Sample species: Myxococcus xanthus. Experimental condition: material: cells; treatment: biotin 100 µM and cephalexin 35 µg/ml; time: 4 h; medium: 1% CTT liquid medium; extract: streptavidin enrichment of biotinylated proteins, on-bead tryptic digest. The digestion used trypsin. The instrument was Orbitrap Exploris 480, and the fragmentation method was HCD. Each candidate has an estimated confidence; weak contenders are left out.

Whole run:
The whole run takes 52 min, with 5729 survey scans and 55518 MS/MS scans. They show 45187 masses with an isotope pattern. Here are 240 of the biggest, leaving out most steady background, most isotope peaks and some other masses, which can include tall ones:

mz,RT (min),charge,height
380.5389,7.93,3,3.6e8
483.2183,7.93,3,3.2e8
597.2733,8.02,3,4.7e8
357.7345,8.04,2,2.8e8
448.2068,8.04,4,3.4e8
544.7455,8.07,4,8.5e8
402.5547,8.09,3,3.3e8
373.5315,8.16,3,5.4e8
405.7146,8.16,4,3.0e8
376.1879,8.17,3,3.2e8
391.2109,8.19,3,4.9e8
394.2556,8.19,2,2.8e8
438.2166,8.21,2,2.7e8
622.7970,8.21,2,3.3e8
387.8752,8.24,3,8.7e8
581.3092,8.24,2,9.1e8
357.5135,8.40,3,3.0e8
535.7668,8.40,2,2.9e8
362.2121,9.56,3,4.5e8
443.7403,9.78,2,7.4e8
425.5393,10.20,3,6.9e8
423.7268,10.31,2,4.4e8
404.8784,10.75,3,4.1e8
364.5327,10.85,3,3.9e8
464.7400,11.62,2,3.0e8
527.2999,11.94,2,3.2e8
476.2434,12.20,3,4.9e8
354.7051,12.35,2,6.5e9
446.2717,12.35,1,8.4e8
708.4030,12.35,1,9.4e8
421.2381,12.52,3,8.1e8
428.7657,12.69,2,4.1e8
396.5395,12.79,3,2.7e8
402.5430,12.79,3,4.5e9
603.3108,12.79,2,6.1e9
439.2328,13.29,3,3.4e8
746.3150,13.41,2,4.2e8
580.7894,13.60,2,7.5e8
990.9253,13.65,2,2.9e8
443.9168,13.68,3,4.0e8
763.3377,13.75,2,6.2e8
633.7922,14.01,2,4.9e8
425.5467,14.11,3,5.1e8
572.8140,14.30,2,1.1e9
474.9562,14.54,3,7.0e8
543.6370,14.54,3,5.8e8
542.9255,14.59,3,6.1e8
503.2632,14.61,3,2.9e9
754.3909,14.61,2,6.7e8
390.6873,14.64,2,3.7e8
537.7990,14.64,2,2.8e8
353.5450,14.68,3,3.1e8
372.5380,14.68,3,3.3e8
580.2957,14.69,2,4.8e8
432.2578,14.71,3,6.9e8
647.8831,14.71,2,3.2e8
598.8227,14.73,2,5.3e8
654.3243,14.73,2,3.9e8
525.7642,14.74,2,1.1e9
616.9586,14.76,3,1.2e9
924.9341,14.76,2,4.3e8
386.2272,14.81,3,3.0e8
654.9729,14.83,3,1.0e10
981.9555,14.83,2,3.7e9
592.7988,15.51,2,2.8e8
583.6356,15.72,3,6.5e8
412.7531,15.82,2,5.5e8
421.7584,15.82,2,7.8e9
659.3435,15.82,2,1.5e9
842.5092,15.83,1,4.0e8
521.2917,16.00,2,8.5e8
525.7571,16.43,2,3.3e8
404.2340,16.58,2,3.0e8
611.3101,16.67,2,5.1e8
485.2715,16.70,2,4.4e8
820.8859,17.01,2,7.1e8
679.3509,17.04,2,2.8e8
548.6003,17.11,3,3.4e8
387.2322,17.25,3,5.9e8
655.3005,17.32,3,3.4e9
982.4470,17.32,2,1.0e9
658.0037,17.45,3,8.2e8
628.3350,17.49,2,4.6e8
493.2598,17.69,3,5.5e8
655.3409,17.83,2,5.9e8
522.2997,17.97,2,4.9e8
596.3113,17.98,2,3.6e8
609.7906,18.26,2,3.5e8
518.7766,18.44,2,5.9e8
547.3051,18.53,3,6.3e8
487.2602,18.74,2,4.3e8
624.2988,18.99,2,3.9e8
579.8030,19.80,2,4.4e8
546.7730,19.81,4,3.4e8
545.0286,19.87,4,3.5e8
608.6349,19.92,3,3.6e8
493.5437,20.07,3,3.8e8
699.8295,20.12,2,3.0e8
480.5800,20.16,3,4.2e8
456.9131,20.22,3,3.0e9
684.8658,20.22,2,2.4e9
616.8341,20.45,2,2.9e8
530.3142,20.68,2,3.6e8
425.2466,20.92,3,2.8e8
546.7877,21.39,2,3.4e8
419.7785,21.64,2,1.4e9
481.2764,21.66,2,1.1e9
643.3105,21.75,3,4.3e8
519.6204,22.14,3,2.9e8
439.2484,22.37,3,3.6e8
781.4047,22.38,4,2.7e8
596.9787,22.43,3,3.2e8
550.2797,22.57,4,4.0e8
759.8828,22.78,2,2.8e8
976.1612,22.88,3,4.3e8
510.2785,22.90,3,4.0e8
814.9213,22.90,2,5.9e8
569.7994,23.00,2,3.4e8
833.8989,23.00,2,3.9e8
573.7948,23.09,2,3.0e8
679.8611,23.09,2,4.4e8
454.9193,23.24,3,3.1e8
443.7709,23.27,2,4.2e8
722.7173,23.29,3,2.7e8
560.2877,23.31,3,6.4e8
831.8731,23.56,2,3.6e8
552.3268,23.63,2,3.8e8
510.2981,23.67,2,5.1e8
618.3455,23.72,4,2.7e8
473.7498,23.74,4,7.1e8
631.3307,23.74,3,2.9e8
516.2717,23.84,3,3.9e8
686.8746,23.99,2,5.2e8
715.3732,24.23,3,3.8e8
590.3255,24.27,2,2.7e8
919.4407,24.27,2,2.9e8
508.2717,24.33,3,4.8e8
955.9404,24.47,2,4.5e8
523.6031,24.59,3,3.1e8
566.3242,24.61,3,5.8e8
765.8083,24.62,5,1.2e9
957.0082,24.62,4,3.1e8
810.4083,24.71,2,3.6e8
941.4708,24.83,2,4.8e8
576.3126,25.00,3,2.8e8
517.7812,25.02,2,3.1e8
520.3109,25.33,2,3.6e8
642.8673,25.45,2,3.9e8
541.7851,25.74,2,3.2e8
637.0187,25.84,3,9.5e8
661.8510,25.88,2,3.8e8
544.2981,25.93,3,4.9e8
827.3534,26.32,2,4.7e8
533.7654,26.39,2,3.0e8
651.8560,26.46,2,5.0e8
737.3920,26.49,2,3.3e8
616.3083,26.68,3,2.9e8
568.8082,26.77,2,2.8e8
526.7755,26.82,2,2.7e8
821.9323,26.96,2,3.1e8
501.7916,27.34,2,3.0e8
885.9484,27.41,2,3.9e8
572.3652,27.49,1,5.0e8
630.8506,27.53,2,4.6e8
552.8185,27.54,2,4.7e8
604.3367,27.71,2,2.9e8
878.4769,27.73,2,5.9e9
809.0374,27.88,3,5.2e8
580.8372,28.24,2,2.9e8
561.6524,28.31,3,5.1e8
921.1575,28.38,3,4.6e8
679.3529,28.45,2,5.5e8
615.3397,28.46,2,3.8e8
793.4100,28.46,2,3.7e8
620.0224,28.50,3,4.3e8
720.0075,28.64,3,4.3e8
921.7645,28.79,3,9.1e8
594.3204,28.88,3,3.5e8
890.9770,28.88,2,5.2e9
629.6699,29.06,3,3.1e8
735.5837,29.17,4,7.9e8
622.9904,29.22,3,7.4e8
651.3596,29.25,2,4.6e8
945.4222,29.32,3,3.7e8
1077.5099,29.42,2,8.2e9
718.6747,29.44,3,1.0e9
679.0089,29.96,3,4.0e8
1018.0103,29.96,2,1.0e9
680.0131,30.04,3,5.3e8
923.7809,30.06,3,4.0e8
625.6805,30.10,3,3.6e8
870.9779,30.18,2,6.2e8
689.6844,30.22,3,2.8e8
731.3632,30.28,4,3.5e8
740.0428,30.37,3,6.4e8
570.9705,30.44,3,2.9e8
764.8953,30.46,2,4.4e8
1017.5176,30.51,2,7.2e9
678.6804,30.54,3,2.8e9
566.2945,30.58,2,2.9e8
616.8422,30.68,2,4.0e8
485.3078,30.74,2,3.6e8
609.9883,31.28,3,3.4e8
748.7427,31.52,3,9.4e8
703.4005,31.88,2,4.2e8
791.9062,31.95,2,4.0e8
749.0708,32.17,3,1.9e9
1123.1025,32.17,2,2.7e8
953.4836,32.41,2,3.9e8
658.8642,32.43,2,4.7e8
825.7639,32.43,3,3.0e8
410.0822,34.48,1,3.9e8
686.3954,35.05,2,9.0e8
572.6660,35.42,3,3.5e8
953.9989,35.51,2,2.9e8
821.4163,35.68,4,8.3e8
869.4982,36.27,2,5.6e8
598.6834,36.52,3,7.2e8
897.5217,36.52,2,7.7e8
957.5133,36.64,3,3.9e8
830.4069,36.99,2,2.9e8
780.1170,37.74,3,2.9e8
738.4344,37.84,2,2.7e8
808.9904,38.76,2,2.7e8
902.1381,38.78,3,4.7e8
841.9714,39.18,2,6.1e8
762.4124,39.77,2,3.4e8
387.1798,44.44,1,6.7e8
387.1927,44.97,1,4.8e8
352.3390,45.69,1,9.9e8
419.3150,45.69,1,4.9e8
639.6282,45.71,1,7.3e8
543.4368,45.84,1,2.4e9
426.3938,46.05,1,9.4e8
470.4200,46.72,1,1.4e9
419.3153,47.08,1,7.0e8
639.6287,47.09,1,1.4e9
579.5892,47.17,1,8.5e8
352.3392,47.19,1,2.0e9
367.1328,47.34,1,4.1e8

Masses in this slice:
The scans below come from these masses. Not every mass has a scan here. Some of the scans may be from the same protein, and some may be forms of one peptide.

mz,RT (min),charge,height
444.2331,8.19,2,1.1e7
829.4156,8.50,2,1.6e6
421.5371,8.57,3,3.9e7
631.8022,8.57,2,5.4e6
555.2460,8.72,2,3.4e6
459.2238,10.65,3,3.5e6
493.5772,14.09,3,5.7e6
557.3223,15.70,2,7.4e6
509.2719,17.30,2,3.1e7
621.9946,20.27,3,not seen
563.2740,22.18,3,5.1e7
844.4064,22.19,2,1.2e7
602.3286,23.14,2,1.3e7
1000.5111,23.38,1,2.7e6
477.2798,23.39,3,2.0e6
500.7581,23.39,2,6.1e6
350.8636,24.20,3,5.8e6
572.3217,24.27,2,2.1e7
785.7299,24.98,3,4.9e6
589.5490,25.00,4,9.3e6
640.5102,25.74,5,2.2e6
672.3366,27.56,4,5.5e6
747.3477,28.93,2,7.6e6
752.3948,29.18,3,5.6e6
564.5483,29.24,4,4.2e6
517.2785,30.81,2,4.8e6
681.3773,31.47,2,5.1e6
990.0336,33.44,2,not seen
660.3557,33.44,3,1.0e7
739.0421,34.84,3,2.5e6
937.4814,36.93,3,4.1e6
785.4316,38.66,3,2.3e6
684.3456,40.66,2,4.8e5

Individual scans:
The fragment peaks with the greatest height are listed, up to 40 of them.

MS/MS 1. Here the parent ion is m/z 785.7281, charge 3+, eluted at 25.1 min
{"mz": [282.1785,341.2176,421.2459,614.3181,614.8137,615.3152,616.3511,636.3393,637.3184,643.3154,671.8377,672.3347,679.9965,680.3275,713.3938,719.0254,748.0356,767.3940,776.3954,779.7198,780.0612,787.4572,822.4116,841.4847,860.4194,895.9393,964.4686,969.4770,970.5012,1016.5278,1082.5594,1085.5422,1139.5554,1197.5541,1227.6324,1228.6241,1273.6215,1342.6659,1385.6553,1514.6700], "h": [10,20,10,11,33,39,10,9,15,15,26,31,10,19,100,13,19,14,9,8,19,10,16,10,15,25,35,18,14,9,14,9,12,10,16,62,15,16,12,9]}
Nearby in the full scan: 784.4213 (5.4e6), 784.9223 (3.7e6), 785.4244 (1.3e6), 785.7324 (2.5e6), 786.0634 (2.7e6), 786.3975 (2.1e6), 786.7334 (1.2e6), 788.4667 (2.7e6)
Explained peaks: 616.3511 y6, 713.3938 y7 +P, 841.4847 y8 +K, 421.2459 y8++, 1085.5422 y10 +DE, 1273.6215 y12 +GM, 637.3184 y12++, 767.3940 y14++ +FI, 860.4194 y16++ +AD, 895.9393 y17++ +A, 964.4686 y18++ +H, 719.0254 y20+++ +VQ, 748.0356 y21+++ +S, 636.3393 b6, 822.4116 b8 +AD, 969.4770 b9 +F, 1082.5594 b10 +I, 1385.6553 b13 +GMD, 1514.6700 b14 +E, 282.1785 b3-H2O, 779.7198 precursor-H2O+++, 780.0612 precursor-NH3+++
Peptide: ISVQHAADFIGMDEKPGEALAR
Confidence: very strong, 99%
Competing matches: none
From: Phosphate acyltransferase (plsX, A0A4Y6CLB4)

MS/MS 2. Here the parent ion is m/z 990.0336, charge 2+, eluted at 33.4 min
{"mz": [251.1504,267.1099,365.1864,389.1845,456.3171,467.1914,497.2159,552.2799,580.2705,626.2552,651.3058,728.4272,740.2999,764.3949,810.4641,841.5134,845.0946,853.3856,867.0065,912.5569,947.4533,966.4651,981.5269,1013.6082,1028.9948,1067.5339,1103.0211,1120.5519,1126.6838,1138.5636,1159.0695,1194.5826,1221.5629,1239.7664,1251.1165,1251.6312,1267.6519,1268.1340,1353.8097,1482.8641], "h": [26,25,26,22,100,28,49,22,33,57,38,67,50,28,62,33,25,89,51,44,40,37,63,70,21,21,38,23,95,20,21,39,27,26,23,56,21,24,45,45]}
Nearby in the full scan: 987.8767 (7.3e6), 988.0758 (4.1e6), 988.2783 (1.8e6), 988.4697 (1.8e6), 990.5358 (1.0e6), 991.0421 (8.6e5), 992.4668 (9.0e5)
Explained peaks: 456.3171 y4, 728.4272 y7 +GNT, 841.5134 y8 +I, 912.5569 y9 +A, 1013.6082 y10 +T, 1126.6838 y11 +L, 1239.7664 y12 +I, 1353.8097 y13 +N, 1482.8641 y14 +E, 810.4641 y15++ +H, 867.0065 y16++ +I, 497.2159 b4, 626.2552 b5 +E, 740.2999 b6 +N, 853.3856 b7 +I, 966.4651 b8 +L, 1067.5339 b9 +T, 1138.5636 b10 +A, 1251.6312 b11 +I, 1120.5519 b10-H2O, 981.5269 precursor-NH3++, 251.1504 internal IH, 267.1099 internal HE
Peptide: MDIHENILTAIGNTPLVK
Confidence: very strong, 99%
Competing matches: none
From: Cystathionine beta-synthase (MXAN_2041, Q1DAQ3)
Probably co-isolated: AEEHLALFYPQTDAERDELFQVMSK, charge 3, m/z 989.81; its peaks: 365.1864 y3, 467.1914 b4, 580.2705 b5, 651.3058 b6, 764.3949 b7

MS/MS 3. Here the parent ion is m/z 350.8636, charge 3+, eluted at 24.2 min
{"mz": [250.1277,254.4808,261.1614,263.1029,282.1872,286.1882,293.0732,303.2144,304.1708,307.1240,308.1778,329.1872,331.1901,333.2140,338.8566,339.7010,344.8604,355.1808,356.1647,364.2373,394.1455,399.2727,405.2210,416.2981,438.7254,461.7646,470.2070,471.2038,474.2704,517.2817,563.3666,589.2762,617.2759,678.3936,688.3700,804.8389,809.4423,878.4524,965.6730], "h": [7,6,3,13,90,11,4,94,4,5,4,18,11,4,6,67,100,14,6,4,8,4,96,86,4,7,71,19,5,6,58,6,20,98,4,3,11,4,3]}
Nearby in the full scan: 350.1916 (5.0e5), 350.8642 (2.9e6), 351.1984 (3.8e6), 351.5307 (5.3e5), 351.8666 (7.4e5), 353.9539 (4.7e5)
Explained peaks: 303.2144 y2 +KR, 416.2981 y3 +L, 563.3666 y4 +F, 282.1872 y4++, 678.3936 y5 +D, 339.7010 y5++, 809.4423 y6 +M, 405.2210 y6++, 461.7646 y7++ +L, 308.1778 y7+++, 286.1882 y2-NH3, 399.2727 y3-NH3, 331.1901 y5-NH3++, 355.1808 b3-H2O, 356.1647 b3-NH3, 470.2070 b4-H2O, 617.2759 b5-H2O, 344.8604 precursor-H2O+++, 261.1614 internal FL, 263.1029 internal DF, 394.1455 internal MDF
Peptide: QLMDFLKR
Confidence: very strong, 99%
Competing matches: none
From: Transcriptional regulator (P95332)

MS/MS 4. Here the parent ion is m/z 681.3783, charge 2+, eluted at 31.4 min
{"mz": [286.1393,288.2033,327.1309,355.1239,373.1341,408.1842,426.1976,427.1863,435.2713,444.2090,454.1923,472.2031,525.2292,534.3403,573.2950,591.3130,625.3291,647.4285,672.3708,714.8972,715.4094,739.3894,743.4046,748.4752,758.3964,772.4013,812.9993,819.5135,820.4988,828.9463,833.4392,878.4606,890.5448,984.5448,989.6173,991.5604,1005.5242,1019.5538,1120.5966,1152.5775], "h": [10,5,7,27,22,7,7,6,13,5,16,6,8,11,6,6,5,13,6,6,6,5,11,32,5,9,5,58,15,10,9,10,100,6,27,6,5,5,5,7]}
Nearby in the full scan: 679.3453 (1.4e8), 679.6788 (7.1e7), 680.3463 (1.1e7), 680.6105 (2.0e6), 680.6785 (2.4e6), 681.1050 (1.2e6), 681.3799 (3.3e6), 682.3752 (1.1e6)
Explained peaks: 288.2033 y2 +IR, 435.2713 y3 +F, 534.3403 y4 +V, 647.4285 y5 +L, 748.4752 y6 +T, 819.5135 y7 +A, 890.5448 y8 +A, 989.6173 y9 +V, 373.1341 b4, 472.2031 b5 +V, 355.1239 b4-H2O, 454.1923 b5-H2O, 525.2292 b6-H2O, 444.2090 a5, 672.3708 precursor-H2O++, 286.1393 internal GEV
Peptide: EGGEVAATLVFIR
Confidence: strong, 90%
Competing matches: none
From: Acetyltransferase, GNAT family (MXAN_5851, Q1D035)

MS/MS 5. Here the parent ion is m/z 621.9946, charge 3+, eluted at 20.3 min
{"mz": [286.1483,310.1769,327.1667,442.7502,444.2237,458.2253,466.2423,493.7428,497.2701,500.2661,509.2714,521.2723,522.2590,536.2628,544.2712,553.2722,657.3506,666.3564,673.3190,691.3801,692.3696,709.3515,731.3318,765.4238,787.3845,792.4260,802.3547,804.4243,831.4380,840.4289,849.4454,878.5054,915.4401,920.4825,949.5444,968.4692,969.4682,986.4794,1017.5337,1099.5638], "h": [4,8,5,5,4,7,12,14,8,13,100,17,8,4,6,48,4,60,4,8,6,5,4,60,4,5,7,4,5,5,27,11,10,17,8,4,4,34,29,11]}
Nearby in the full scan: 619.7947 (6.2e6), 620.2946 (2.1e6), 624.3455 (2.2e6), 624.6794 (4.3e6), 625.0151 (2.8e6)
Explained peaks: 466.2423 y3 +YQR, 553.2722 y4 +S, 666.3564 y5 +L, 765.4238 y6 +V, 878.5054 y7 +I, 949.5444 y8 +A, 840.4289 y14++, 787.3845 b7, 915.4401 b8 +Q, 458.2253 b8++, 986.4794 b9 +A, 493.7428 b9++, 1099.5638 b10 +I, 286.1483 y2-NH3, 968.4692 b9-H2O, 969.4682 b9-H2O isotope
Peptide: AIEEKDTQAIVLSYQR
Confidence: strong, 90%
Competing matches: none
From: Acetyltransferase, GNAT family (MXAN_5851, Q1D035)
Probably co-isolated: LIPAGTGLPNYK, charge 2, m/z 622.35; its peaks: 310.1769 y2, 521.2723 y4, 691.3801 y6, 792.4260 y7, 849.4454 y8, 920.4825 y9, 1017.5337 y10

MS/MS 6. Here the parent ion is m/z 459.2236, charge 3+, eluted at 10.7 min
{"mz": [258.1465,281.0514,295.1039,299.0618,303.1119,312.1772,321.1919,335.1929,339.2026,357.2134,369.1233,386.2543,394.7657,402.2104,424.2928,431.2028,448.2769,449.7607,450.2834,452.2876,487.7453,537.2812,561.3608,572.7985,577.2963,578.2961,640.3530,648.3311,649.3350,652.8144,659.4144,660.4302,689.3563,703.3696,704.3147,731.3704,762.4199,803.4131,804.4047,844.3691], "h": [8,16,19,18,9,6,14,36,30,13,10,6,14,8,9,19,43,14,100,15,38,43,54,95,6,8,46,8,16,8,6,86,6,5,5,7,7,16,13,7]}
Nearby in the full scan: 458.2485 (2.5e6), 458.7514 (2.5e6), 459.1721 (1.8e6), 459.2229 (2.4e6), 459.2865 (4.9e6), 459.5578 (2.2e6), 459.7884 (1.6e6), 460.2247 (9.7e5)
Explained peaks: 431.2028 y7++, 487.7453 y8++ +I, 537.2812 y9++ +V, 572.7985 y10++ +A, 652.8144 y11++ +C[Carbamidomethyl], 303.1119 b3 +AC[Carbamidomethyl]A, 844.3691 y7-NH3
Peptide: AC[Carbamidomethyl]AVIGC[Carbamidomethyl]ERPSR
Confidence: strong, 90%
Competing matches: none
From: Cell wall protein (BHS09_36860, A0AAE6G6X6)
Probably co-isolated: EKVILSTK, charge 2, m/z 459.29; its peaks: 258.1465 b2, 335.1929 y3, 357.2134 b3, 448.2769 y4, 561.3608 y5, 660.4302 y6

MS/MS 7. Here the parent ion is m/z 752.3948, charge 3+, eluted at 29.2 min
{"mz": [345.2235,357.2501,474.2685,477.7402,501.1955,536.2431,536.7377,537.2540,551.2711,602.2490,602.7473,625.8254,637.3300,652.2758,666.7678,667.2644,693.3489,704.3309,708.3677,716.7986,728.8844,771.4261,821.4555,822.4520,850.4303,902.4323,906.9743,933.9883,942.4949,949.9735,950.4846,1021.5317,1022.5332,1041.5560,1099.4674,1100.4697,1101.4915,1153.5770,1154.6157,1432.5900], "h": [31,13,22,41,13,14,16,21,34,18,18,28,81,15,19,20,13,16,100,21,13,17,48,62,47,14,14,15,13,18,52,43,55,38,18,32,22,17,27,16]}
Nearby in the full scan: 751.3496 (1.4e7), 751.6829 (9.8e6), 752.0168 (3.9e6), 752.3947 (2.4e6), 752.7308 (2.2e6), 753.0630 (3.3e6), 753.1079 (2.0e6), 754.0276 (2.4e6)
Explained peaks: 357.2501 y3 +IPK, 771.4261 y7, 1041.5560 y10 +GNV, 704.3309 b6, 477.7402 b8++ +IH, 551.2711 b9++ +F, 693.3489 b12++ +IGN, 949.9735 b17++
Peptide: LSEMKDIHFIGNVEGIDIPK
Confidence: strong, 90%
Competing matches: none
From: Phosphate acyltransferase (plsX, A0A4Y6CLB4)
Probably co-isolated: VPDSHTPDSYMAELAYEGLR, charge 3, m/z 751.02; its peaks: 345.2235 y3, 474.2685 y4, 536.2431 b5, 637.3300 y5, 708.3677 y6, 821.4555 y7, 1021.5317 y9, 1099.4674 b10

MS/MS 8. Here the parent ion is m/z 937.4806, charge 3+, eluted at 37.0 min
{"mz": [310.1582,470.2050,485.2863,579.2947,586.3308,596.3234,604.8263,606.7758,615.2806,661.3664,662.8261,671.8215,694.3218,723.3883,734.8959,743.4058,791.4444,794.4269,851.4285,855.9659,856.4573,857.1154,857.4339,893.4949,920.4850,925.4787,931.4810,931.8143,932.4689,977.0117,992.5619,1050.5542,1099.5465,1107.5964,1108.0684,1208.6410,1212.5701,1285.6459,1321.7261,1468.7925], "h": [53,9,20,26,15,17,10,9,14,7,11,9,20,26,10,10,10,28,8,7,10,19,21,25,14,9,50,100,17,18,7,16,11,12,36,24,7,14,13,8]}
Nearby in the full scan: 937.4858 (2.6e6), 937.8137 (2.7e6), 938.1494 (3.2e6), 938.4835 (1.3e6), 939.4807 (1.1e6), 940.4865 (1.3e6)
Explained peaks: 485.2863 y5, 586.3308 y6 +T, 723.3883 y7 +H, 794.4269 y8 +A, 893.4949 y9 +V, 992.5619 y10 +V, 1107.5964 y11 +D, 1208.6410 y12 +T, 604.8263 y12++, 1321.7261 y13 +L, 661.3664 y13++, 1468.7925 y14 +F, 734.8959 y14++, 791.4444 y15++ +L, 855.9659 y16++ +E, 977.0117 y18++ +NQ, 1050.5542 y19++ +F, 1108.0684 y20++ +D, 596.3234 b3 +QLK[Biotin], 615.2806 b8++, 671.8215 b9++ +L, 1099.5465 y20-NH3++, 579.2947 b3-NH3, 694.3218 b4-NH3, 606.7758 b8-NH3++, 662.8261 b9-H2O++, 931.4810 precursor-H2O+++, 931.8143 precursor-NH3+++, 470.2050 internal K[Biotin]D
Peptide: QLK[Biotin]DFNQELFLTDVVAHTPAAAR
Confidence: strong, 90%
Competing matches: none
From: Acetyltransferase, GNAT family (MXAN_5851, Q1D035)

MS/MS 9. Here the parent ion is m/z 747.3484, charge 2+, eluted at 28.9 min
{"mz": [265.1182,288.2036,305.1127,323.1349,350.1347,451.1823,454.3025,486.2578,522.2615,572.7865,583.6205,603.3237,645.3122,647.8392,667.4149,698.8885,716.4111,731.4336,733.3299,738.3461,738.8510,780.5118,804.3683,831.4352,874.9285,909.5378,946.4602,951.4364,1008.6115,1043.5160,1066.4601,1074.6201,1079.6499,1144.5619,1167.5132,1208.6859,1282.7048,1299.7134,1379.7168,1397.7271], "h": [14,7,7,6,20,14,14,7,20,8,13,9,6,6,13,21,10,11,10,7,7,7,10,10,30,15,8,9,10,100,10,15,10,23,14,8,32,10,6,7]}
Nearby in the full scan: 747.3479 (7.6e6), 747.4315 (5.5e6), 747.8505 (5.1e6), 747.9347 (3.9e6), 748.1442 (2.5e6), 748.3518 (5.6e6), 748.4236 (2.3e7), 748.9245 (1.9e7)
Explained peaks: 288.2036 y2 +LR, 603.3237 y4 +WE, 716.4111 y5 +I, 831.4352 y6 +D, 946.4602 y7 +D, 1043.5160 y8 +P, 522.2615 y8++, 1144.5619 y9 +T, 572.7865 y9++, 350.1347 b3 +DAY, 451.1823 b4 +T, 645.3122 y10-H2O++, 738.3461 precursor-H2O++, 265.1182 internal YT, 738.8510 precursor-H2O++ isotope
Peptide: DAYTPDDIWELR
Confidence: very strong, 99%
Competing matches: none
From: Cell division protein PomZ (pomZ, Q1DEM0)
Probably co-isolated: TALEAVEIGGVPIPK, charge 2, m/z 747.43; its peaks: 454.3025 y4, 486.2578 b5, 667.4149 y7, 909.5378 y9, 1008.6115 y10, 1079.6499 y11, 1208.6859 y12

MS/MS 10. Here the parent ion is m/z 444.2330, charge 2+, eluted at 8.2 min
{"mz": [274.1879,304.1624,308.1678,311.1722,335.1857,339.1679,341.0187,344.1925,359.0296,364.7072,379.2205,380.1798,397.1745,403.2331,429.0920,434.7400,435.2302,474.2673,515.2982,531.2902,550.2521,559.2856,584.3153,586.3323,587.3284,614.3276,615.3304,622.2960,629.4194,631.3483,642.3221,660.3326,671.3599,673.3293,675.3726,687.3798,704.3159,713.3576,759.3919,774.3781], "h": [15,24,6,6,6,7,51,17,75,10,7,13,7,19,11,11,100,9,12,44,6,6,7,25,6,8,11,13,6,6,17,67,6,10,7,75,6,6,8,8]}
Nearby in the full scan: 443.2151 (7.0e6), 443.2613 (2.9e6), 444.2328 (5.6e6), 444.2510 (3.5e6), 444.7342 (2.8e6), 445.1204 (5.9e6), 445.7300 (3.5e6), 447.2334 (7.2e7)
Explained peaks: 304.1624 y2 +ER, 403.2331 y3 +V, 474.2673 y4 +A, 531.2902 y5 +G, 660.3326 y6 +E, 759.3919 y7 +V, 584.3153 b6, 713.3576 b7 +E, 642.3221 y6-H2O, 339.1679 b3-H2O, 397.1745 b4-NH3, 435.2302 precursor-H2O++
Peptide: QVEGAVER
Confidence: very strong, 99%
Competing matches: none
From: Transcriptional regulator (P95332)

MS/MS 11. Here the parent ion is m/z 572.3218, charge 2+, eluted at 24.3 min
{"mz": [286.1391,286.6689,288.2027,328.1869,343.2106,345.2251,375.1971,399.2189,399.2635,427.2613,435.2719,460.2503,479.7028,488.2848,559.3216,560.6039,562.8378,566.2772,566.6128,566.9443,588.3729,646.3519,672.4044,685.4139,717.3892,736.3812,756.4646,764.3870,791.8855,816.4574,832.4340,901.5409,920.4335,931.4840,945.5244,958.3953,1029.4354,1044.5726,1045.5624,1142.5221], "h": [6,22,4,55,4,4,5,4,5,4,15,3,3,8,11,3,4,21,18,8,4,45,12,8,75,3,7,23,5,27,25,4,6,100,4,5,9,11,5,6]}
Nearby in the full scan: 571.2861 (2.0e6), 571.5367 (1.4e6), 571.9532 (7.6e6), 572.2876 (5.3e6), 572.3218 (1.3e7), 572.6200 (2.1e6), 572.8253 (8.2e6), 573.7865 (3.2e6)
Explained peaks: 375.1971 y3 +EAR, 488.2848 y4 +L, 559.3216 y5 +A, 646.3519 y6 +S, 717.3892 y7 +A, 816.4574 y8 +V, 931.4840 y9 +D, 1044.5726 y10 +L, 328.1869 b3 +VLD, 286.1391 internal DVA
Peptide: VLDVASALEAR
Confidence: very strong, 99%
Competing matches: none
From: Acetyltransferase, GNAT family (MXAN_5851, Q1D035)
Probably co-isolated: WGGRENEEAIHFLR, charge 3, m/z 571.95; its peaks: 288.2027 y2, 435.2719 y3, 685.4139 y5, 958.3953 b8, 1029.4354 b9, 1142.5221 b10

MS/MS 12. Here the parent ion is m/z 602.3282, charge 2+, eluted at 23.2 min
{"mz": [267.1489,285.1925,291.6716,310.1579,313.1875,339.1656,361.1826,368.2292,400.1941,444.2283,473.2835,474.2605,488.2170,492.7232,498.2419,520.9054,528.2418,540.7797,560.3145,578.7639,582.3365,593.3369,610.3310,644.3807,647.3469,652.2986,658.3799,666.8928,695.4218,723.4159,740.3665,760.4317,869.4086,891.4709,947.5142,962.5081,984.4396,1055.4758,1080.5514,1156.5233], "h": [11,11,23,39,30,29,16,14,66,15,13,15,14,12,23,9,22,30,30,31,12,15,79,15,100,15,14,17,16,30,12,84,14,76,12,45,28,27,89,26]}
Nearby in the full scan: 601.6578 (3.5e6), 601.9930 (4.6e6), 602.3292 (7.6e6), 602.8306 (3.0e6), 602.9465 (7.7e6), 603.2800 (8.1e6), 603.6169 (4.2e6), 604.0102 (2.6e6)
Explained peaks: 473.2835 y4, 560.3145 y5 +S, 647.3469 y6 +S, 760.4317 y7 +L, 891.4709 y8 +M, 962.5081 y9 +A, 313.1875 b4, 444.2283 b5 +M, 285.1925 a4
Peptide: AGLAMLSSGIQR
Confidence: very strong, 99%
Competing matches: none
From: Phosphate acyltransferase (plsX, A0A4Y6CLB4)

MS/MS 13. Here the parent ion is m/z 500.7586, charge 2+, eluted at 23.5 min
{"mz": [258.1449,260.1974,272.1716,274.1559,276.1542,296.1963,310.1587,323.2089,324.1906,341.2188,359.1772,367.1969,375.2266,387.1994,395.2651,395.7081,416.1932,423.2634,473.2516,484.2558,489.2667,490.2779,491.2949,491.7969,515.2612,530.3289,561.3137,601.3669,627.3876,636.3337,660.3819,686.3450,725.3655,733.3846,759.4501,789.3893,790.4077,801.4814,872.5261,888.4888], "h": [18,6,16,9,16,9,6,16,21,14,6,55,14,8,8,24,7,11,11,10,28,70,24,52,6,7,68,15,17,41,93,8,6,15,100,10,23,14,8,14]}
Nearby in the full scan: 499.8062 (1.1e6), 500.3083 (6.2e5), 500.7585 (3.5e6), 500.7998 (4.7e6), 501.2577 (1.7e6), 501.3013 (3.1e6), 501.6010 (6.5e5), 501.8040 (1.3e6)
Explained peaks: 276.1542 y2 +EK, 375.2266 y3 +V, 489.2667 y4 +N, 636.3337 y5 +F, 733.3846 y6 +P, 367.1969 y6++, 790.4077 y7 +G, 395.7081 y7++, 725.3655 b7, 258.1449 y2-H2O, 310.1587 y5-NH3++, 387.1994 y7-NH3++, 416.1932 internal GPFN
Peptide: [Gln->pyro-Glu]-QVGPFNVEK
Confidence: very strong, 99%
Competing matches: none
From: Adventurous gliding motility protein GltJ (gltJ, A0ABF7PKW3)
Probably co-isolated: QLVVAPFAR, charge 2, m/z 500.80; its peaks: 341.2188 b3, 490.2779 y4, 561.3137 y5, 660.3819 y6, 759.4501 y7

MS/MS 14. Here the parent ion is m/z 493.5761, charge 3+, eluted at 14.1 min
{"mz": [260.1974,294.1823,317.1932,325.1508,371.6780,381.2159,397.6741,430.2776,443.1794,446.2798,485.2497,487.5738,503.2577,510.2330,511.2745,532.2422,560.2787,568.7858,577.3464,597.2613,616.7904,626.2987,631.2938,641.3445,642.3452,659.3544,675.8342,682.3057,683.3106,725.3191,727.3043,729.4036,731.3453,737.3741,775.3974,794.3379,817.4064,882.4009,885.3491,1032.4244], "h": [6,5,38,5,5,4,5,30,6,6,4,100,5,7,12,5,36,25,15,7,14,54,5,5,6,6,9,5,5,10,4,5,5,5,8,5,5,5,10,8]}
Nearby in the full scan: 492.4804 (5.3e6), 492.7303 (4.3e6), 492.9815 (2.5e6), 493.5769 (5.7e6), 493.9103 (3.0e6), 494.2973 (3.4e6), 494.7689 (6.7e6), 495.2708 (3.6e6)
Explained peaks: 317.1932 y3 +AAR, 430.2776 y4 +I, 577.3464 y5 +F, 737.3741 y6 +C[Carbamidomethyl], 511.2745 y8++ +RQ, 568.7858 y9++ +D, 626.2987 y10++ +D, 675.8342 y11++ +V, 371.6780 b6++, 325.1508 b3-H2O, 597.2613 b5-NH3, 725.3191 b6-NH3, 885.3491 b7-NH3, 443.1794 b7-NH3++, 1032.4244 b8-NH3, 487.5738 precursor-H2O+++
Peptide: QVDDRQC[Carbamidomethyl]FIAAR
Confidence: very strong, 99%
Competing matches: none
From: Cystathionine beta-synthase (MXAN_2041, Q1DAQ3)

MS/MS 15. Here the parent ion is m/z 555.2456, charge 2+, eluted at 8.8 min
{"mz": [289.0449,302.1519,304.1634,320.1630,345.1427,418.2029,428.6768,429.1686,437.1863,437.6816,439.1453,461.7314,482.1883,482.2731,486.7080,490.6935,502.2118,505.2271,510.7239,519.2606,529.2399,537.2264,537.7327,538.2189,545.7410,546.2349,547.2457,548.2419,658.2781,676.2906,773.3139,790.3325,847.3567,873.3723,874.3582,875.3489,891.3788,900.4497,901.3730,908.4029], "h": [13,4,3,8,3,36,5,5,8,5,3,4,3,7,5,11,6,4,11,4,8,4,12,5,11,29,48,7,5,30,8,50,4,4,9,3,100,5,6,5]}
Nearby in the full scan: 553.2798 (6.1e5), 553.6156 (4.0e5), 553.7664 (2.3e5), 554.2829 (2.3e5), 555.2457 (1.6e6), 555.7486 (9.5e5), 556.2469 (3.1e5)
Explained peaks: 304.1634 y2 +ER, 418.2029 y4 +GG, 547.2457 y5 +E, 676.2906 y6 +E, 790.3325 y7 +N, 891.3788 y8 +T, 320.1630 b3 +AFT, 529.2399 y5-H2O, 658.2781 y6-H2O, 773.3139 y7-NH3, 873.3723 y8-H2O, 874.3582 y8-NH3, 437.1863 y8-H2O++, 437.6816 y8-NH3++, 510.7239 y9-H2O++, 302.1519 b3-H2O, 546.2349 precursor-H2O++, 345.1427 internal TNE
Peptide: AFTNEEGGER
Confidence: very strong, 99%
Competing matches: none
From: Transcriptional regulator (P95332)

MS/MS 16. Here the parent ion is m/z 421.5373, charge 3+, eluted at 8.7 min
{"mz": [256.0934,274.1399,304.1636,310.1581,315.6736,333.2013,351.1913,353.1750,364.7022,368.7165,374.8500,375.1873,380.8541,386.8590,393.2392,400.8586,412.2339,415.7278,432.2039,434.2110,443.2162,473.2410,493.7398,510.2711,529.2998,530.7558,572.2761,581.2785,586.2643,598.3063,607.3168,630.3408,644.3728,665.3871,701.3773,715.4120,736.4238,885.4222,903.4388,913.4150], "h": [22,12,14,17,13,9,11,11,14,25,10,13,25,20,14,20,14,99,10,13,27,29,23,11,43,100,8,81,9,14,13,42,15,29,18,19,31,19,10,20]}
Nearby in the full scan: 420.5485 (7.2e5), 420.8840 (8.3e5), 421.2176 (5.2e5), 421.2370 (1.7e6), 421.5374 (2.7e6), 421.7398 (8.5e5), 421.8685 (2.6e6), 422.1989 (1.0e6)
Explained peaks: 304.1636 y2 +ER, 415.7278 y7++, 473.2410 y8++ +D, 530.7558 y9++ +D, 581.2785 y10++ +T, 572.2761 y10-H2O++
Peptide: TTDDLRGEAER
Confidence: very strong, 99%
Competing matches: none
From: Transcriptional regulator (P95332)

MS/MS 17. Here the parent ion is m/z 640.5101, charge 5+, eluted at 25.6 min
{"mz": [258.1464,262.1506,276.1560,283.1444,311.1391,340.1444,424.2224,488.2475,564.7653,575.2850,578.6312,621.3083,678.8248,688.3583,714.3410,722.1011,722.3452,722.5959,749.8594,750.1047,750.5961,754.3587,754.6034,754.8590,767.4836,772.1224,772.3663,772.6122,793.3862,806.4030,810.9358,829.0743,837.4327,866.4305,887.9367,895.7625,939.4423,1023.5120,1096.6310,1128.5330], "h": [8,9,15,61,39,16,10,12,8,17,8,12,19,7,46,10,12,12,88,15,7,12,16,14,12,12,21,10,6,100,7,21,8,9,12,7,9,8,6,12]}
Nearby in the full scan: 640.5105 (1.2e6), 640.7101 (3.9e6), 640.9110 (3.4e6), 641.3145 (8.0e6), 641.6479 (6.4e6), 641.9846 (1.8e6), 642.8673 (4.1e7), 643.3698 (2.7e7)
Explained peaks: 276.1560 y2 +EK, 837.4327 y7, 1023.5120 y8 +W, 829.0743 y22+++, 895.7625 y24+++ +AE, 714.3410 b7, 258.1464 y2-H2O, 1128.5330 y20-NH3++, 793.3862 b8-H2O
Peptide: LAEAEAEPDKEEAKANAAAHEWYVAIDEK
Confidence: weak, 60%
Competing matches: none
From: Adventurous gliding motility protein GltJ (gltJ, A0ABF7PKW3), if the peptide is right

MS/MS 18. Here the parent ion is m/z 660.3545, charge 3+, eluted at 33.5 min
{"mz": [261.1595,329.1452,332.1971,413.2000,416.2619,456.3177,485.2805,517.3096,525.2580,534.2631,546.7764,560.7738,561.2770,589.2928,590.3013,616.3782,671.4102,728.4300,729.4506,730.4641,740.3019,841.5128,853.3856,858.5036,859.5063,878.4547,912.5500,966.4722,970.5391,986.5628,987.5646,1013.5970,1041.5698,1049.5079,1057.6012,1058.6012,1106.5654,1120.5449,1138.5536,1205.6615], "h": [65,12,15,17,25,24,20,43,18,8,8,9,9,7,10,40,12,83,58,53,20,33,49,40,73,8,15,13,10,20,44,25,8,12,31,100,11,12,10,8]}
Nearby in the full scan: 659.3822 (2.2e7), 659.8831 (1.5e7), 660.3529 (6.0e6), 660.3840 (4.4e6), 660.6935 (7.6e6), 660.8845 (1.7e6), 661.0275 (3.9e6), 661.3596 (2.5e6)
The same neutral mass as scan 2, in a different charge state and at about the same time. Recurring here: scan 2's b7, b8, b10, y4, y7, y8, y9 and y10.
Explained peaks: 456.3177 y4, 671.4102 y6 +NT, 728.4300 y7 +G, 841.5128 y8 +I, 912.5500 y9 +A, 1013.5970 y10 +T, 740.3019 b6, 853.3856 b7 +I, 966.4722 b8 +L, 534.2631 b9++ +T, 1138.5536 b10 +A, 1049.5079 b9-H2O, 525.2580 b9-H2O++, 1120.5449 b10-H2O, 560.7738 b10-H2O++, 561.2770 b10-H2O++ isotope
Peptide: MDIHENILTAIGNTPLVK
Confidence: strong, 90%
Competing matches: none
From: Cystathionine beta-synthase (MXAN_2041, Q1DAQ3)
Probably co-isolated: LFAQELVTGLAR, charge 2, m/z 659.38; its peaks: 261.1595 b2, 332.1971 b3, 416.2619 y4, 517.3096 y5, 589.2928 b5, 616.3782 y6, 858.5036 y8, 986.5628 y9, 1057.6012 y10

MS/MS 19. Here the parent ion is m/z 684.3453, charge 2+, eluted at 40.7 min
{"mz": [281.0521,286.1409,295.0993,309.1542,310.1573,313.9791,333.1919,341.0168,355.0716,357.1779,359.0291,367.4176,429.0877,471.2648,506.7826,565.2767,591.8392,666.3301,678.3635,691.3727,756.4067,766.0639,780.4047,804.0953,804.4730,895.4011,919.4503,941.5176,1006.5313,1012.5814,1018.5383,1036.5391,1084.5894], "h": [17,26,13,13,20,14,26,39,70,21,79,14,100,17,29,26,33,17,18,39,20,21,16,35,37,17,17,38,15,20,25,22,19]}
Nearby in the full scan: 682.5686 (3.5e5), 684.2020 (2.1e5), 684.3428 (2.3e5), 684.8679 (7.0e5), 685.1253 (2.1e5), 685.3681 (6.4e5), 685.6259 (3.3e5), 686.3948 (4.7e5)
Explained peaks: -
Peptide: unidentified
A peptide near this m/z would explain some peaks: ADVAAHITGTVWK, charge 2, m/z 684.86; its peaks: 286.1409 b3, 333.1919 y2, 357.1779 b4, 565.2767 b6, 691.3727 y6, 941.5176 y8, 1036.5391 b11

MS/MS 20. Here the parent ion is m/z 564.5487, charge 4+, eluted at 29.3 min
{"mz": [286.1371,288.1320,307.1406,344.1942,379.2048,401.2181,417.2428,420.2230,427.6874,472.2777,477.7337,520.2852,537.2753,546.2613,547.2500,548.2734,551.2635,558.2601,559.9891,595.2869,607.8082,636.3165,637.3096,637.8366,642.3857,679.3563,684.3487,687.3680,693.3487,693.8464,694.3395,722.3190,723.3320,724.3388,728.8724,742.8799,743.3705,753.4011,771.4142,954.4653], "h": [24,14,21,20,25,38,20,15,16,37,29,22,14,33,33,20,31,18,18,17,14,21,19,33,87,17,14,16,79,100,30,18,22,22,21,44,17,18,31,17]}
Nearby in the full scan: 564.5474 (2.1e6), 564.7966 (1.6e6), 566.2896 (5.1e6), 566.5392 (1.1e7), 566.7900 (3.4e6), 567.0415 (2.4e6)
The same neutral mass as scan 7, in a different charge state and at about the same time. Shared peaks include that scan's b8++, b9++, b12++ and y7.
Explained peaks: 472.2777 y4, 642.3857 y6 +GI, 771.4142 y7 +E, 954.4653 b8, 477.7337 b8++, 551.2635 b9++ +F, 607.8082 b10++ +I, 636.3165 b11++ +G, 693.3487 b12++ +N, 742.8799 b13++ +V, 753.4011 y7-H2O, 684.3487 b12-H2O++, 286.1371 internal VEG, 693.8464 b12++ isotope
Peptide: LSEMKDIHFIGNVEGIDIPK
Confidence: strong, 90%
Competing matches: none
From: Phosphate acyltransferase (plsX, A0A4Y6CLB4)

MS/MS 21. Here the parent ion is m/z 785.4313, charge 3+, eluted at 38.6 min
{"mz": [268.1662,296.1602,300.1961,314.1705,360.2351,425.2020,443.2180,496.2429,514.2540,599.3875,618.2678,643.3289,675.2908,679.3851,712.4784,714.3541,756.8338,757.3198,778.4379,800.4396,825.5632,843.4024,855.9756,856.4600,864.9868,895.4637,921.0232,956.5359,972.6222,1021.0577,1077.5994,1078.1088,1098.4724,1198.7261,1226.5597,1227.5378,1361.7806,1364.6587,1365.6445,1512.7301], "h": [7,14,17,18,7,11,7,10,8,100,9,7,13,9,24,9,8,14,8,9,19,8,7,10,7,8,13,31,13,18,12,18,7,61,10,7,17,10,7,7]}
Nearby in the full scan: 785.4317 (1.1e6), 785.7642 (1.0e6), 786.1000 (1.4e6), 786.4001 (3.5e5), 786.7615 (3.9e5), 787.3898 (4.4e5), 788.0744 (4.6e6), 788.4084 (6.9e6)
Explained peaks: 599.3875 y5, 300.1961 y5++, 712.4784 y6 +L, 825.5632 y7 +L, 972.6222 y8 +F, 1198.7261 y10 +PE, 1361.7806 y11 +Y, 800.4396 y13++ +TH, 921.0232 y15++ +LQ, 956.5359 y16++ +A, 1021.0577 y17++ +E, 1077.5994 y18++ +L, 314.1705 b3 +EAL, 443.2180 b4 +E, 514.2540 b5 +A, 855.9756 y14-NH3++, 296.1602 b3-H2O, 425.2020 b4-H2O, 496.2429 b5-H2O, 1364.6587 b12-H2O, 1365.6445 b12-NH3, 1078.1088 y18++ isotope
Peptide: EALEALQTHYPEFLLPTIIR
Confidence: very strong, 99%
Competing matches: none
From: Cell division protein PomZ (pomZ, Q1DEM0)

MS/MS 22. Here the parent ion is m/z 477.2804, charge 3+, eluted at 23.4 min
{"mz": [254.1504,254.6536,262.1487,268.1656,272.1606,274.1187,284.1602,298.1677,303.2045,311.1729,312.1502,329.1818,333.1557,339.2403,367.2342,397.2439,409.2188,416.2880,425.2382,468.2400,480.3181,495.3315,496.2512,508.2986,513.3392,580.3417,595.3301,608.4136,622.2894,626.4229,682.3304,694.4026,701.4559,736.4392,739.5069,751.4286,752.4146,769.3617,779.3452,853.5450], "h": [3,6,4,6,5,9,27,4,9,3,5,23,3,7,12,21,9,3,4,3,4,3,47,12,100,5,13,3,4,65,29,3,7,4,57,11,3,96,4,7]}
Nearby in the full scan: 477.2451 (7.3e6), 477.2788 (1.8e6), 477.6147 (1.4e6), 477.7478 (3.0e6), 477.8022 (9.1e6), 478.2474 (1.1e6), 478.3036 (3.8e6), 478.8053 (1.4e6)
Explained peaks: 508.2986 y4, 254.6536 y4++, 595.3301 y5 +S, 298.1677 y5++, 694.4026 y6 +V, 751.4286 y7 +G, 367.2342 b4, 580.3417 b7 +VGG, 736.4392 b9 +VG, 339.2403 a4
Peptide: PVIGVGGVGVSPVHR
Confidence: strong, 85%
Competing matches: none
From: Acetyltransferase, GNAT family (MXAN_5851, Q1D035)

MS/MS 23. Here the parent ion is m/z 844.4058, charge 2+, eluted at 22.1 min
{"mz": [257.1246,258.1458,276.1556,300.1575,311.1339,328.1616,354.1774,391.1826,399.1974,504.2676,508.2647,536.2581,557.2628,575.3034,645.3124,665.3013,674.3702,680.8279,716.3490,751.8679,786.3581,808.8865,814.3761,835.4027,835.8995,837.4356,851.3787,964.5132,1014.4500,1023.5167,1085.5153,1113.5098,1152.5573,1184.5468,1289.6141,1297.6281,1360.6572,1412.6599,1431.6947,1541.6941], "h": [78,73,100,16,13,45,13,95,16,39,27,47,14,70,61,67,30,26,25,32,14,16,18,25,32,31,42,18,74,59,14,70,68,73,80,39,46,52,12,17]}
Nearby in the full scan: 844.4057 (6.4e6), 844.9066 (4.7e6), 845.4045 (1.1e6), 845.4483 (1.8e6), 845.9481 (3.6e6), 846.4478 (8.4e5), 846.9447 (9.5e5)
Explained peaks: 276.1556 y2 +EK, 391.1826 y3 +D, 504.2676 y4 +I, 575.3034 y5 +A, 674.3702 y6 +V, 837.4356 y7 +Y, 1023.5167 y8 +W, 1152.5573 y9 +E, 1289.6141 y10 +H, 645.3124 y10++, 1360.6572 y11 +A, 680.8279 y11++, 1431.6947 y12 +A, 716.3490 y12++, 751.8679 y13++ +A, 808.8865 y14++ +N, 257.1246 b3 +ANA, 328.1616 b4 +A, 399.1974 b5 +A, 536.2581 b6 +H, 665.3013 b7 +E, 851.3787 b8 +W, 1014.4500 b9 +Y, 1113.5098 b10 +V, 557.2628 b10++, 1184.5468 b11 +A, 1297.6281 b12 +I, 1412.6599 b13 +D, 1541.6941 b14 +E, 258.1458 y2-H2O, 311.1339 b4-NH3, 508.2647 a6, 1085.5153 a10, 835.4027 precursor-H2O++, 835.8995 precursor-NH3++, 300.1575 internal AID
Peptide: ANAAAHEWYVAIDEK
Confidence: very strong, 99%
Competing matches: none
From: Adventurous gliding motility protein GltJ (gltJ, A0ABF7PKW3)

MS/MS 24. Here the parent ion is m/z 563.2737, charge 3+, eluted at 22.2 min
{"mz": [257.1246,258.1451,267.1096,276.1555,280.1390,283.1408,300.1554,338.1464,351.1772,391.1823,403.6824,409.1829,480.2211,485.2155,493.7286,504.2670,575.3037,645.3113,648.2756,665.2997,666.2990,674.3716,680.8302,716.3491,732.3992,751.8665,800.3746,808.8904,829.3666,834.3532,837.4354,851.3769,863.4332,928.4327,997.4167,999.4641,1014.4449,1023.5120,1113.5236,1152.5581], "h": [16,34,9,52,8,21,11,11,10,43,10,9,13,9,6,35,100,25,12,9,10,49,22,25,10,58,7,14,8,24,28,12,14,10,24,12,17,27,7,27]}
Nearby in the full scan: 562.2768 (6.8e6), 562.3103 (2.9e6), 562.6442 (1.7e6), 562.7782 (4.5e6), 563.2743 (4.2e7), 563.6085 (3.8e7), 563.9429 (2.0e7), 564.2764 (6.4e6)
Same neutral mass as scan 23, in a different charge state and at about the same time. Shared peaks include scan 23's y7, y8, y9, y10++, y11++, y12++, y13++ and y14++.
Explained peaks: 276.1555 y2 +EK, 391.1823 y3 +D, 504.2670 y4 +I, 575.3037 y5 +A, 674.3716 y6 +V, 837.4354 y7 +Y, 1023.5120 y8 +W, 1152.5581 y9 +E, 645.3113 y10++ +H, 680.8302 y11++ +A, 716.3491 y12++ +A, 751.8665 y13++ +A, 808.8904 y14++ +N, 257.1246 b3 +ANA, 665.2997 b7, 851.3769 b8 +W, 1014.4449 b9 +Y, 258.1451 y2-H2O, 800.3746 y14-NH3++, 648.2756 b7-NH3, 834.3532 b8-NH3, 997.4167 b9-NH3, 267.1096 internal HE, 280.1390 internal AAH, 300.1554 internal AID, 338.1464 internal AHE, 351.1772 internal AAAH, 409.1829 internal AAHE
Peptide: ANAAAHEWYVAIDEK
Confidence: very strong, 99%
Competing matches: none
From: Adventurous gliding motility protein GltJ (gltJ, A0ABF7PKW3)

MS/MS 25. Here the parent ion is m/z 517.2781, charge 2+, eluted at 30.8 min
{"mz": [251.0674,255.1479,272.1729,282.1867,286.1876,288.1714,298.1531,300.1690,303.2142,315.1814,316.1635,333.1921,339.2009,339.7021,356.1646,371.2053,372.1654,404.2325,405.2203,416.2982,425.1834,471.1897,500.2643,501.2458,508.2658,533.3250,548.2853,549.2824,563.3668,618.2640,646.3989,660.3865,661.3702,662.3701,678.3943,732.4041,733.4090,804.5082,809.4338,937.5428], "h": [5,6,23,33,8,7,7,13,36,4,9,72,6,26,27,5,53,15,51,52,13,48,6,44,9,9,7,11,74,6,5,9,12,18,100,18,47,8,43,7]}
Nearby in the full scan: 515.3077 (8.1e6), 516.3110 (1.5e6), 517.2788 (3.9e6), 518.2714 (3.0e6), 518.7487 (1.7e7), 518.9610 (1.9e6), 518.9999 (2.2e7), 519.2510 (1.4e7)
Against scan 3, the neutral mass is about 17.03 Da lighter. Shared peaks include that scan's y2, y3, y4, y4++, y5, y5++, y6 and y6++.
Explained peaks: 303.2142 y2 +KR, 416.2982 y3 +L, 563.3668 y4 +F, 282.1867 y4++, 678.3943 y5 +D, 339.7021 y5++, 809.4338 y6 +M, 405.2203 y6++, 356.1646 b3 +[Gln->pyro-Glu]-QLM, 471.1897 b4 +D, 618.2640 b5 +F, 286.1876 y2-NH3, 660.3865 y5-H2O, 661.3702 y5-NH3
Peptide: [Gln->pyro-Glu]-QLMDFLKR
Confidence: very strong, 99%
Competing matches: none
From: Transcriptional regulator (P95332)

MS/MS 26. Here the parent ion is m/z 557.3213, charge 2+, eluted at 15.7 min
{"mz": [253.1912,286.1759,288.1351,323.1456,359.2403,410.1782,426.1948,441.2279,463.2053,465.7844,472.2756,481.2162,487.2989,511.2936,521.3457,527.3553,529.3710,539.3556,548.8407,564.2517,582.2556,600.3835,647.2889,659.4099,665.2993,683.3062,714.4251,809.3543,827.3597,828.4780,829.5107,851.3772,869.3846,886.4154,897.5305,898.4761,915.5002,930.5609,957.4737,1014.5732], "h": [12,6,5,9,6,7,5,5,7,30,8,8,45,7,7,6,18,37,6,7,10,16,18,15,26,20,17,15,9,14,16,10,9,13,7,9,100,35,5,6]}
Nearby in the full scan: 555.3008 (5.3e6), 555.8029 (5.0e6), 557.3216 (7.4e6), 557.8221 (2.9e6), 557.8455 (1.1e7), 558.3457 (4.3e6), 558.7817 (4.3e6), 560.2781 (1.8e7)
Explained peaks: 359.2403 y3 +AIR, 487.2989 y5 +GA, 600.3835 y6 +L, 714.4251 y7 +N, 915.5002 y9 +SN, 1014.5732 y10 +V, 286.1759 b3 +VVS, 898.4761 y9-NH3
Peptide: VVSNNLGAAIR
Confidence: very strong, 99%
Competing matches: none
From: Phosphate acyltransferase (plsX, A0A4Y6CLB4)

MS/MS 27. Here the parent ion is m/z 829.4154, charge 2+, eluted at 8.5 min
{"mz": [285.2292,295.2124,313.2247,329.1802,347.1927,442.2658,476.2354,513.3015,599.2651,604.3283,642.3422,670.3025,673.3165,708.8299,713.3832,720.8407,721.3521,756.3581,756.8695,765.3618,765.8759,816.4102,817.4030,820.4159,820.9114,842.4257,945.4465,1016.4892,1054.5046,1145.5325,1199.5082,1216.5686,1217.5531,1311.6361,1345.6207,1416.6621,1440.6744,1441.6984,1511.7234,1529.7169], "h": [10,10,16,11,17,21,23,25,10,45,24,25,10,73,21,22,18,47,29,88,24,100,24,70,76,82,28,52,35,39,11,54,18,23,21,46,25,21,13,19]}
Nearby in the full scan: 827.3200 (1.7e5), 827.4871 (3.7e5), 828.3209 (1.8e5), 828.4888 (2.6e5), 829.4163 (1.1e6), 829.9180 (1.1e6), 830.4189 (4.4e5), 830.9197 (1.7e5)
Explained peaks: 347.1927 y3 +EAK, 476.2354 y4 +E, 604.3283 y5 +K, 816.4102 y7 +PD, 945.4465 y8 +E, 1016.4892 y9 +A, 1145.5325 y10 +E, 1216.5686 y11 +A, 1345.6207 y12 +E, 673.3165 y12++, 1416.6621 y13 +A, 708.8299 y13++, 1529.7169 y14 +L, 765.3618 y14++, 313.2247 b3 +KLA, 442.2658 b4 +E, 513.3015 b5 +A, 642.3422 b6 +E, 713.3832 b7 +A, 842.4257 b8 +E, 1054.5046 b10 +PD, 1311.6361 b12 +KE, 1440.6744 b13 +E, 720.8407 b13++, 1511.7234 b14 +A, 756.3581 b14++, 329.1802 y3-H2O, 756.8695 y14-NH3++, 295.2124 b3-H2O, 285.2292 a3, 820.4159 precursor-H2O++, 820.9114 precursor-NH3++, 599.2651 internal PDKEE, 670.3025 internal PDKEEA
Peptide: KLAEAEAEPDKEEAK
Confidence: very strong, 99%
Competing matches: none
From: Adventurous gliding motility protein GltJ (gltJ, A0ABF7PKW3)

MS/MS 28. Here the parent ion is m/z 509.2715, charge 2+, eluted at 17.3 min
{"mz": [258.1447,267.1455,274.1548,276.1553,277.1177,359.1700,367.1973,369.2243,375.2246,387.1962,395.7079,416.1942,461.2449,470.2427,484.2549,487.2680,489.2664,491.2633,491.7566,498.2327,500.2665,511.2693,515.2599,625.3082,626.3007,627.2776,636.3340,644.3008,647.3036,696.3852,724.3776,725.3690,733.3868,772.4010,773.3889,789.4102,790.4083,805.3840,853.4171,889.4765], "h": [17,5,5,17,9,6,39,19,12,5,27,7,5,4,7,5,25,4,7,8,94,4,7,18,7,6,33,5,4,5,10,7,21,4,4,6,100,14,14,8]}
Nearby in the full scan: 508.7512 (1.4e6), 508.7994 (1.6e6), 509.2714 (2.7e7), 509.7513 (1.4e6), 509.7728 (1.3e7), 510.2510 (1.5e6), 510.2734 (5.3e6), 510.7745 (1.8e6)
Compared with scan 13, the neutral mass is about 17.03 Da heavier. The peaks in common include that scan's y2, y3, y4, y5, y6, y6++, y7 and y7++.
Explained peaks: 276.1553 y2 +EK, 375.2246 y3 +V, 489.2664 y4 +N, 636.3340 y5 +F, 733.3868 y6 +P, 367.1973 y6++, 790.4083 y7 +G, 395.7079 y7++, 889.4765 y8 +V, 258.1447 y2-H2O, 772.4010 y7-H2O, 773.3889 y7-NH3, 387.1962 y7-NH3++, 267.1455 b3-H2O, 511.2693 b5-H2O, 625.3082 b6-H2O, 724.3776 b7-H2O, 853.4171 b8-H2O, 500.2665 precursor-H2O++, 359.1700 internal PFN, 416.1942 internal GPFN
Peptide: QVGPFNVEK
Confidence: very strong, 99%
Competing matches: none
From: Adventurous gliding motility protein GltJ (gltJ, A0ABF7PKW3)

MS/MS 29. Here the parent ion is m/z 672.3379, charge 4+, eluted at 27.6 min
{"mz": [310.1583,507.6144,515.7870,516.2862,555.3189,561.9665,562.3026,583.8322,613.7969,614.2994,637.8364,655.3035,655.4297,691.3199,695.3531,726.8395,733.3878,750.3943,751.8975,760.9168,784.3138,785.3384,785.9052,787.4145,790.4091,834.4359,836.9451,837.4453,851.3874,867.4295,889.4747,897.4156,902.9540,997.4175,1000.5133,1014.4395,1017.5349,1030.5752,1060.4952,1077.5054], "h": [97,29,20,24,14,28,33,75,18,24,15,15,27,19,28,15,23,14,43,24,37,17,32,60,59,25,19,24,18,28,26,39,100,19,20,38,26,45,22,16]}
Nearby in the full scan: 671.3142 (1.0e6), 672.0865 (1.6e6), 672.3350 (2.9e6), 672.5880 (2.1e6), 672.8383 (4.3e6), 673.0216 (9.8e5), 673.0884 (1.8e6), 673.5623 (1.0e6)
Compared with scan 28, this peptide measures about 1668.79 Da heavier. The peaks in common include that scan's y6, y7 and y8.
Explained peaks: 733.3878 y6, 790.4091 y7 +G, 889.4747 y8 +V, 1017.5349 y9 +Q, 637.8364 y11++ +EK, 695.3531 y12++ +D, 751.8975 y13++ +I, 787.4145 y14++ +A, 836.9451 y15++ +V, 851.3874 b8, 1014.4395 b9 +Y, 310.1583 y5-NH3++, 1000.5133 y9-NH3, 997.4175 b9-NH3, 837.4453 y15++ isotope
Peptide: ANAAAHEWYVAIDEKQVGPFNVEK
Confidence: strong, 90%
Competing matches: none
From: Adventurous gliding motility protein GltJ (gltJ, A0ABF7PKW3)

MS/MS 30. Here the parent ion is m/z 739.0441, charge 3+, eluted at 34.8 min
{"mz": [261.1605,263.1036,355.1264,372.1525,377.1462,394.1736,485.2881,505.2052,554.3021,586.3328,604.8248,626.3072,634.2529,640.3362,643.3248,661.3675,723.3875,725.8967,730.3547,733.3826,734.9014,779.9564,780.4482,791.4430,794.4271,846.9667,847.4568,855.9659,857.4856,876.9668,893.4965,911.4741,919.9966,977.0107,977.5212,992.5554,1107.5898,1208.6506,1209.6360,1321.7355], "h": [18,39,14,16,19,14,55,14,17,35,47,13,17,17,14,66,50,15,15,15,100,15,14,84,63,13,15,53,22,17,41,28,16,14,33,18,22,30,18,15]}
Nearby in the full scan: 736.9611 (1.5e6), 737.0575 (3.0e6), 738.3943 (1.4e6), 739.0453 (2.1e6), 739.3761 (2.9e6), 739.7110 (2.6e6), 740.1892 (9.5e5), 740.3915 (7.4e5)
Against scan 8, the neutral mass is about 595.31 Da lighter. The peaks in common include that scan's y12, y12++, y13, y13++, y14++, y15++, y16++ and y18++.
Explained peaks: 485.2881 y5, 586.3328 y6 +T, 723.3875 y7 +H, 794.4271 y8 +A, 893.4965 y9 +V, 992.5554 y10 +V, 1107.5898 y11 +D, 554.3021 y11++, 1208.6506 y12 +T, 604.8248 y12++, 1321.7355 y13 +L, 661.3675 y13++, 734.9014 y14++ +F, 791.4430 y15++ +L, 855.9659 y16++ +E, 919.9966 y17++ +Q, 977.0107 y18++ +N, 263.1036 b2 +DF, 377.1462 b3 +N, 505.2052 b4 +Q, 634.2529 b5 +E, 725.8967 y14-H2O++, 846.9667 y16-H2O++, 847.4568 y16-NH3++, 911.4741 y17-NH3++, 261.1605 internal LF, 372.1525 internal NQE
Peptide: DFNQELFLTDVVAHTPAAAR
Confidence: very strong, 99%
Competing matches: none
From: Acetyltransferase, GNAT family (MXAN_5851, Q1D035)

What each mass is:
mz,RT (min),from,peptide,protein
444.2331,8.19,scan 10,QVEGAVER,Transcriptional regulator (P95332)
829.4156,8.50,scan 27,KLAEAEAEPDKEEAK,gltJ
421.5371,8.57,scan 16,TTDDLRGEAER,Transcriptional regulator (P95332)
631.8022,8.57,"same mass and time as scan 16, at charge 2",TTDDLRGEAER,Transcriptional regulator (P95332)
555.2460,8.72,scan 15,AFTNEEGGER,Transcriptional regulator (P95332)
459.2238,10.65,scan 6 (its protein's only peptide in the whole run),AC[Carbamidomethyl]AVIGC[Carbamidomethyl]ERPSR,Cell wall protein (A0AAE6G6X6) (rests on one peptide)
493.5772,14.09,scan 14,QVDDRQC[Carbamidomethyl]FIAAR,Cystathionine beta-synthase (Q1DAQ3)
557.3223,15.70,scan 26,VVSNNLGAAIR,plsX
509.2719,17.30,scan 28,QVGPFNVEK,gltJ
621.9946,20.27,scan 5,AIEEKDTQAIVLSYQR,"Acetyltransferase, GNAT family (Q1D035)"
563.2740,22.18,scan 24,ANAAAHEWYVAIDEK,gltJ
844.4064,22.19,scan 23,ANAAAHEWYVAIDEK,gltJ
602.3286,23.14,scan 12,AGLAMLSSGIQR,plsX
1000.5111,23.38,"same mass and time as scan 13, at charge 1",[Gln->pyro-Glu]-QVGPFNVEK,gltJ
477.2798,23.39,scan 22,PVIGVGGVGVSPVHR,"Acetyltransferase, GNAT family (Q1D035)"
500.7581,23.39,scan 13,[Gln->pyro-Glu]-QVGPFNVEK,gltJ
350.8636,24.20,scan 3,QLMDFLKR,Transcriptional regulator (P95332)
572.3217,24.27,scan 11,VLDVASALEAR,"Acetyltransferase, GNAT family (Q1D035)"
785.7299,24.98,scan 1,ISVQHAADFIGMDEKPGEALAR,plsX
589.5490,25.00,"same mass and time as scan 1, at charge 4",ISVQHAADFIGMDEKPGEALAR,plsX
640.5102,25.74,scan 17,LAEAEAEPDKEEAKANAAAHEWYVAIDEK (uncertain),"gltJ, if the peptide is right"
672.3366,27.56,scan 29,ANAAAHEWYVAIDEKQVGPFNVEK,gltJ
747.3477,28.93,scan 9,DAYTPDDIWELR,pomZ
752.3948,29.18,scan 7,LSEMKDIHFIGNVEGIDIPK,plsX
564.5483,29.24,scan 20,LSEMKDIHFIGNVEGIDIPK,plsX
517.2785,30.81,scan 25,[Gln->pyro-Glu]-QLMDFLKR,Transcriptional regulator (P95332)
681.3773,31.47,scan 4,EGGEVAATLVFIR,"Acetyltransferase, GNAT family (Q1D035)"
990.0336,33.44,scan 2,MDIHENILTAIGNTPLVK,Cystathionine beta-synthase (Q1DAQ3)
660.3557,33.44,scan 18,MDIHENILTAIGNTPLVK,Cystathionine beta-synthase (Q1DAQ3)
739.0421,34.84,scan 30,DFNQELFLTDVVAHTPAAAR,"Acetyltransferase, GNAT family (Q1D035)"
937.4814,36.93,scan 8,QLK[Biotin]DFNQELFLTDVVAHTPAAAR,"Acetyltransferase, GNAT family (Q1D035)"
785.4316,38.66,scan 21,EALEALQTHYPEFLLPTIIR,pomZ
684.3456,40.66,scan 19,unknown,-

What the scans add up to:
- Scans 1, 7, 12, 20 and 26: 4 peptides of Phosphate acyltransferase (plsX, A0A4Y6CLB4). These scans cover residues 64-85, 213-232, 275-286 and 330-340 of its 345 residues.
- Scans 2, 14 and 18: 2 peptides of Cystathionine beta-synthase (MXAN_2041, Q1DAQ3). These scans cover residues 1-18 and 251-262 of its 455 residues.
- Scans 3, 10, 15, 16 and 25: 4 peptides of Transcriptional regulator (P95332). These scans cover residues 8-15, 23-33 and 75-92 of its 169 residues.
- Scans 4, 5, 8, 11, 22 and 30: 6 peptides of Acetyltransferase, GNAT family (MXAN_5851, Q1D035). These scans cover residues 61-73, 84-98, 164-179, 227-249 and 296-306 of its 402 residues.
- Scans 9 and 21: 2 peptides of Cell division protein PomZ (pomZ, Q1DEM0). These scans cover residues 29-40 and 245-264 of its 319 residues.
- Scans 13, 23, 24, 27, 28 and 29: 4 peptides of Adventurous gliding motility protein GltJ (gltJ, A0ABF7PKW3). These scans cover residues 130-168 of its 675 residues. Scan 17 may belong here too.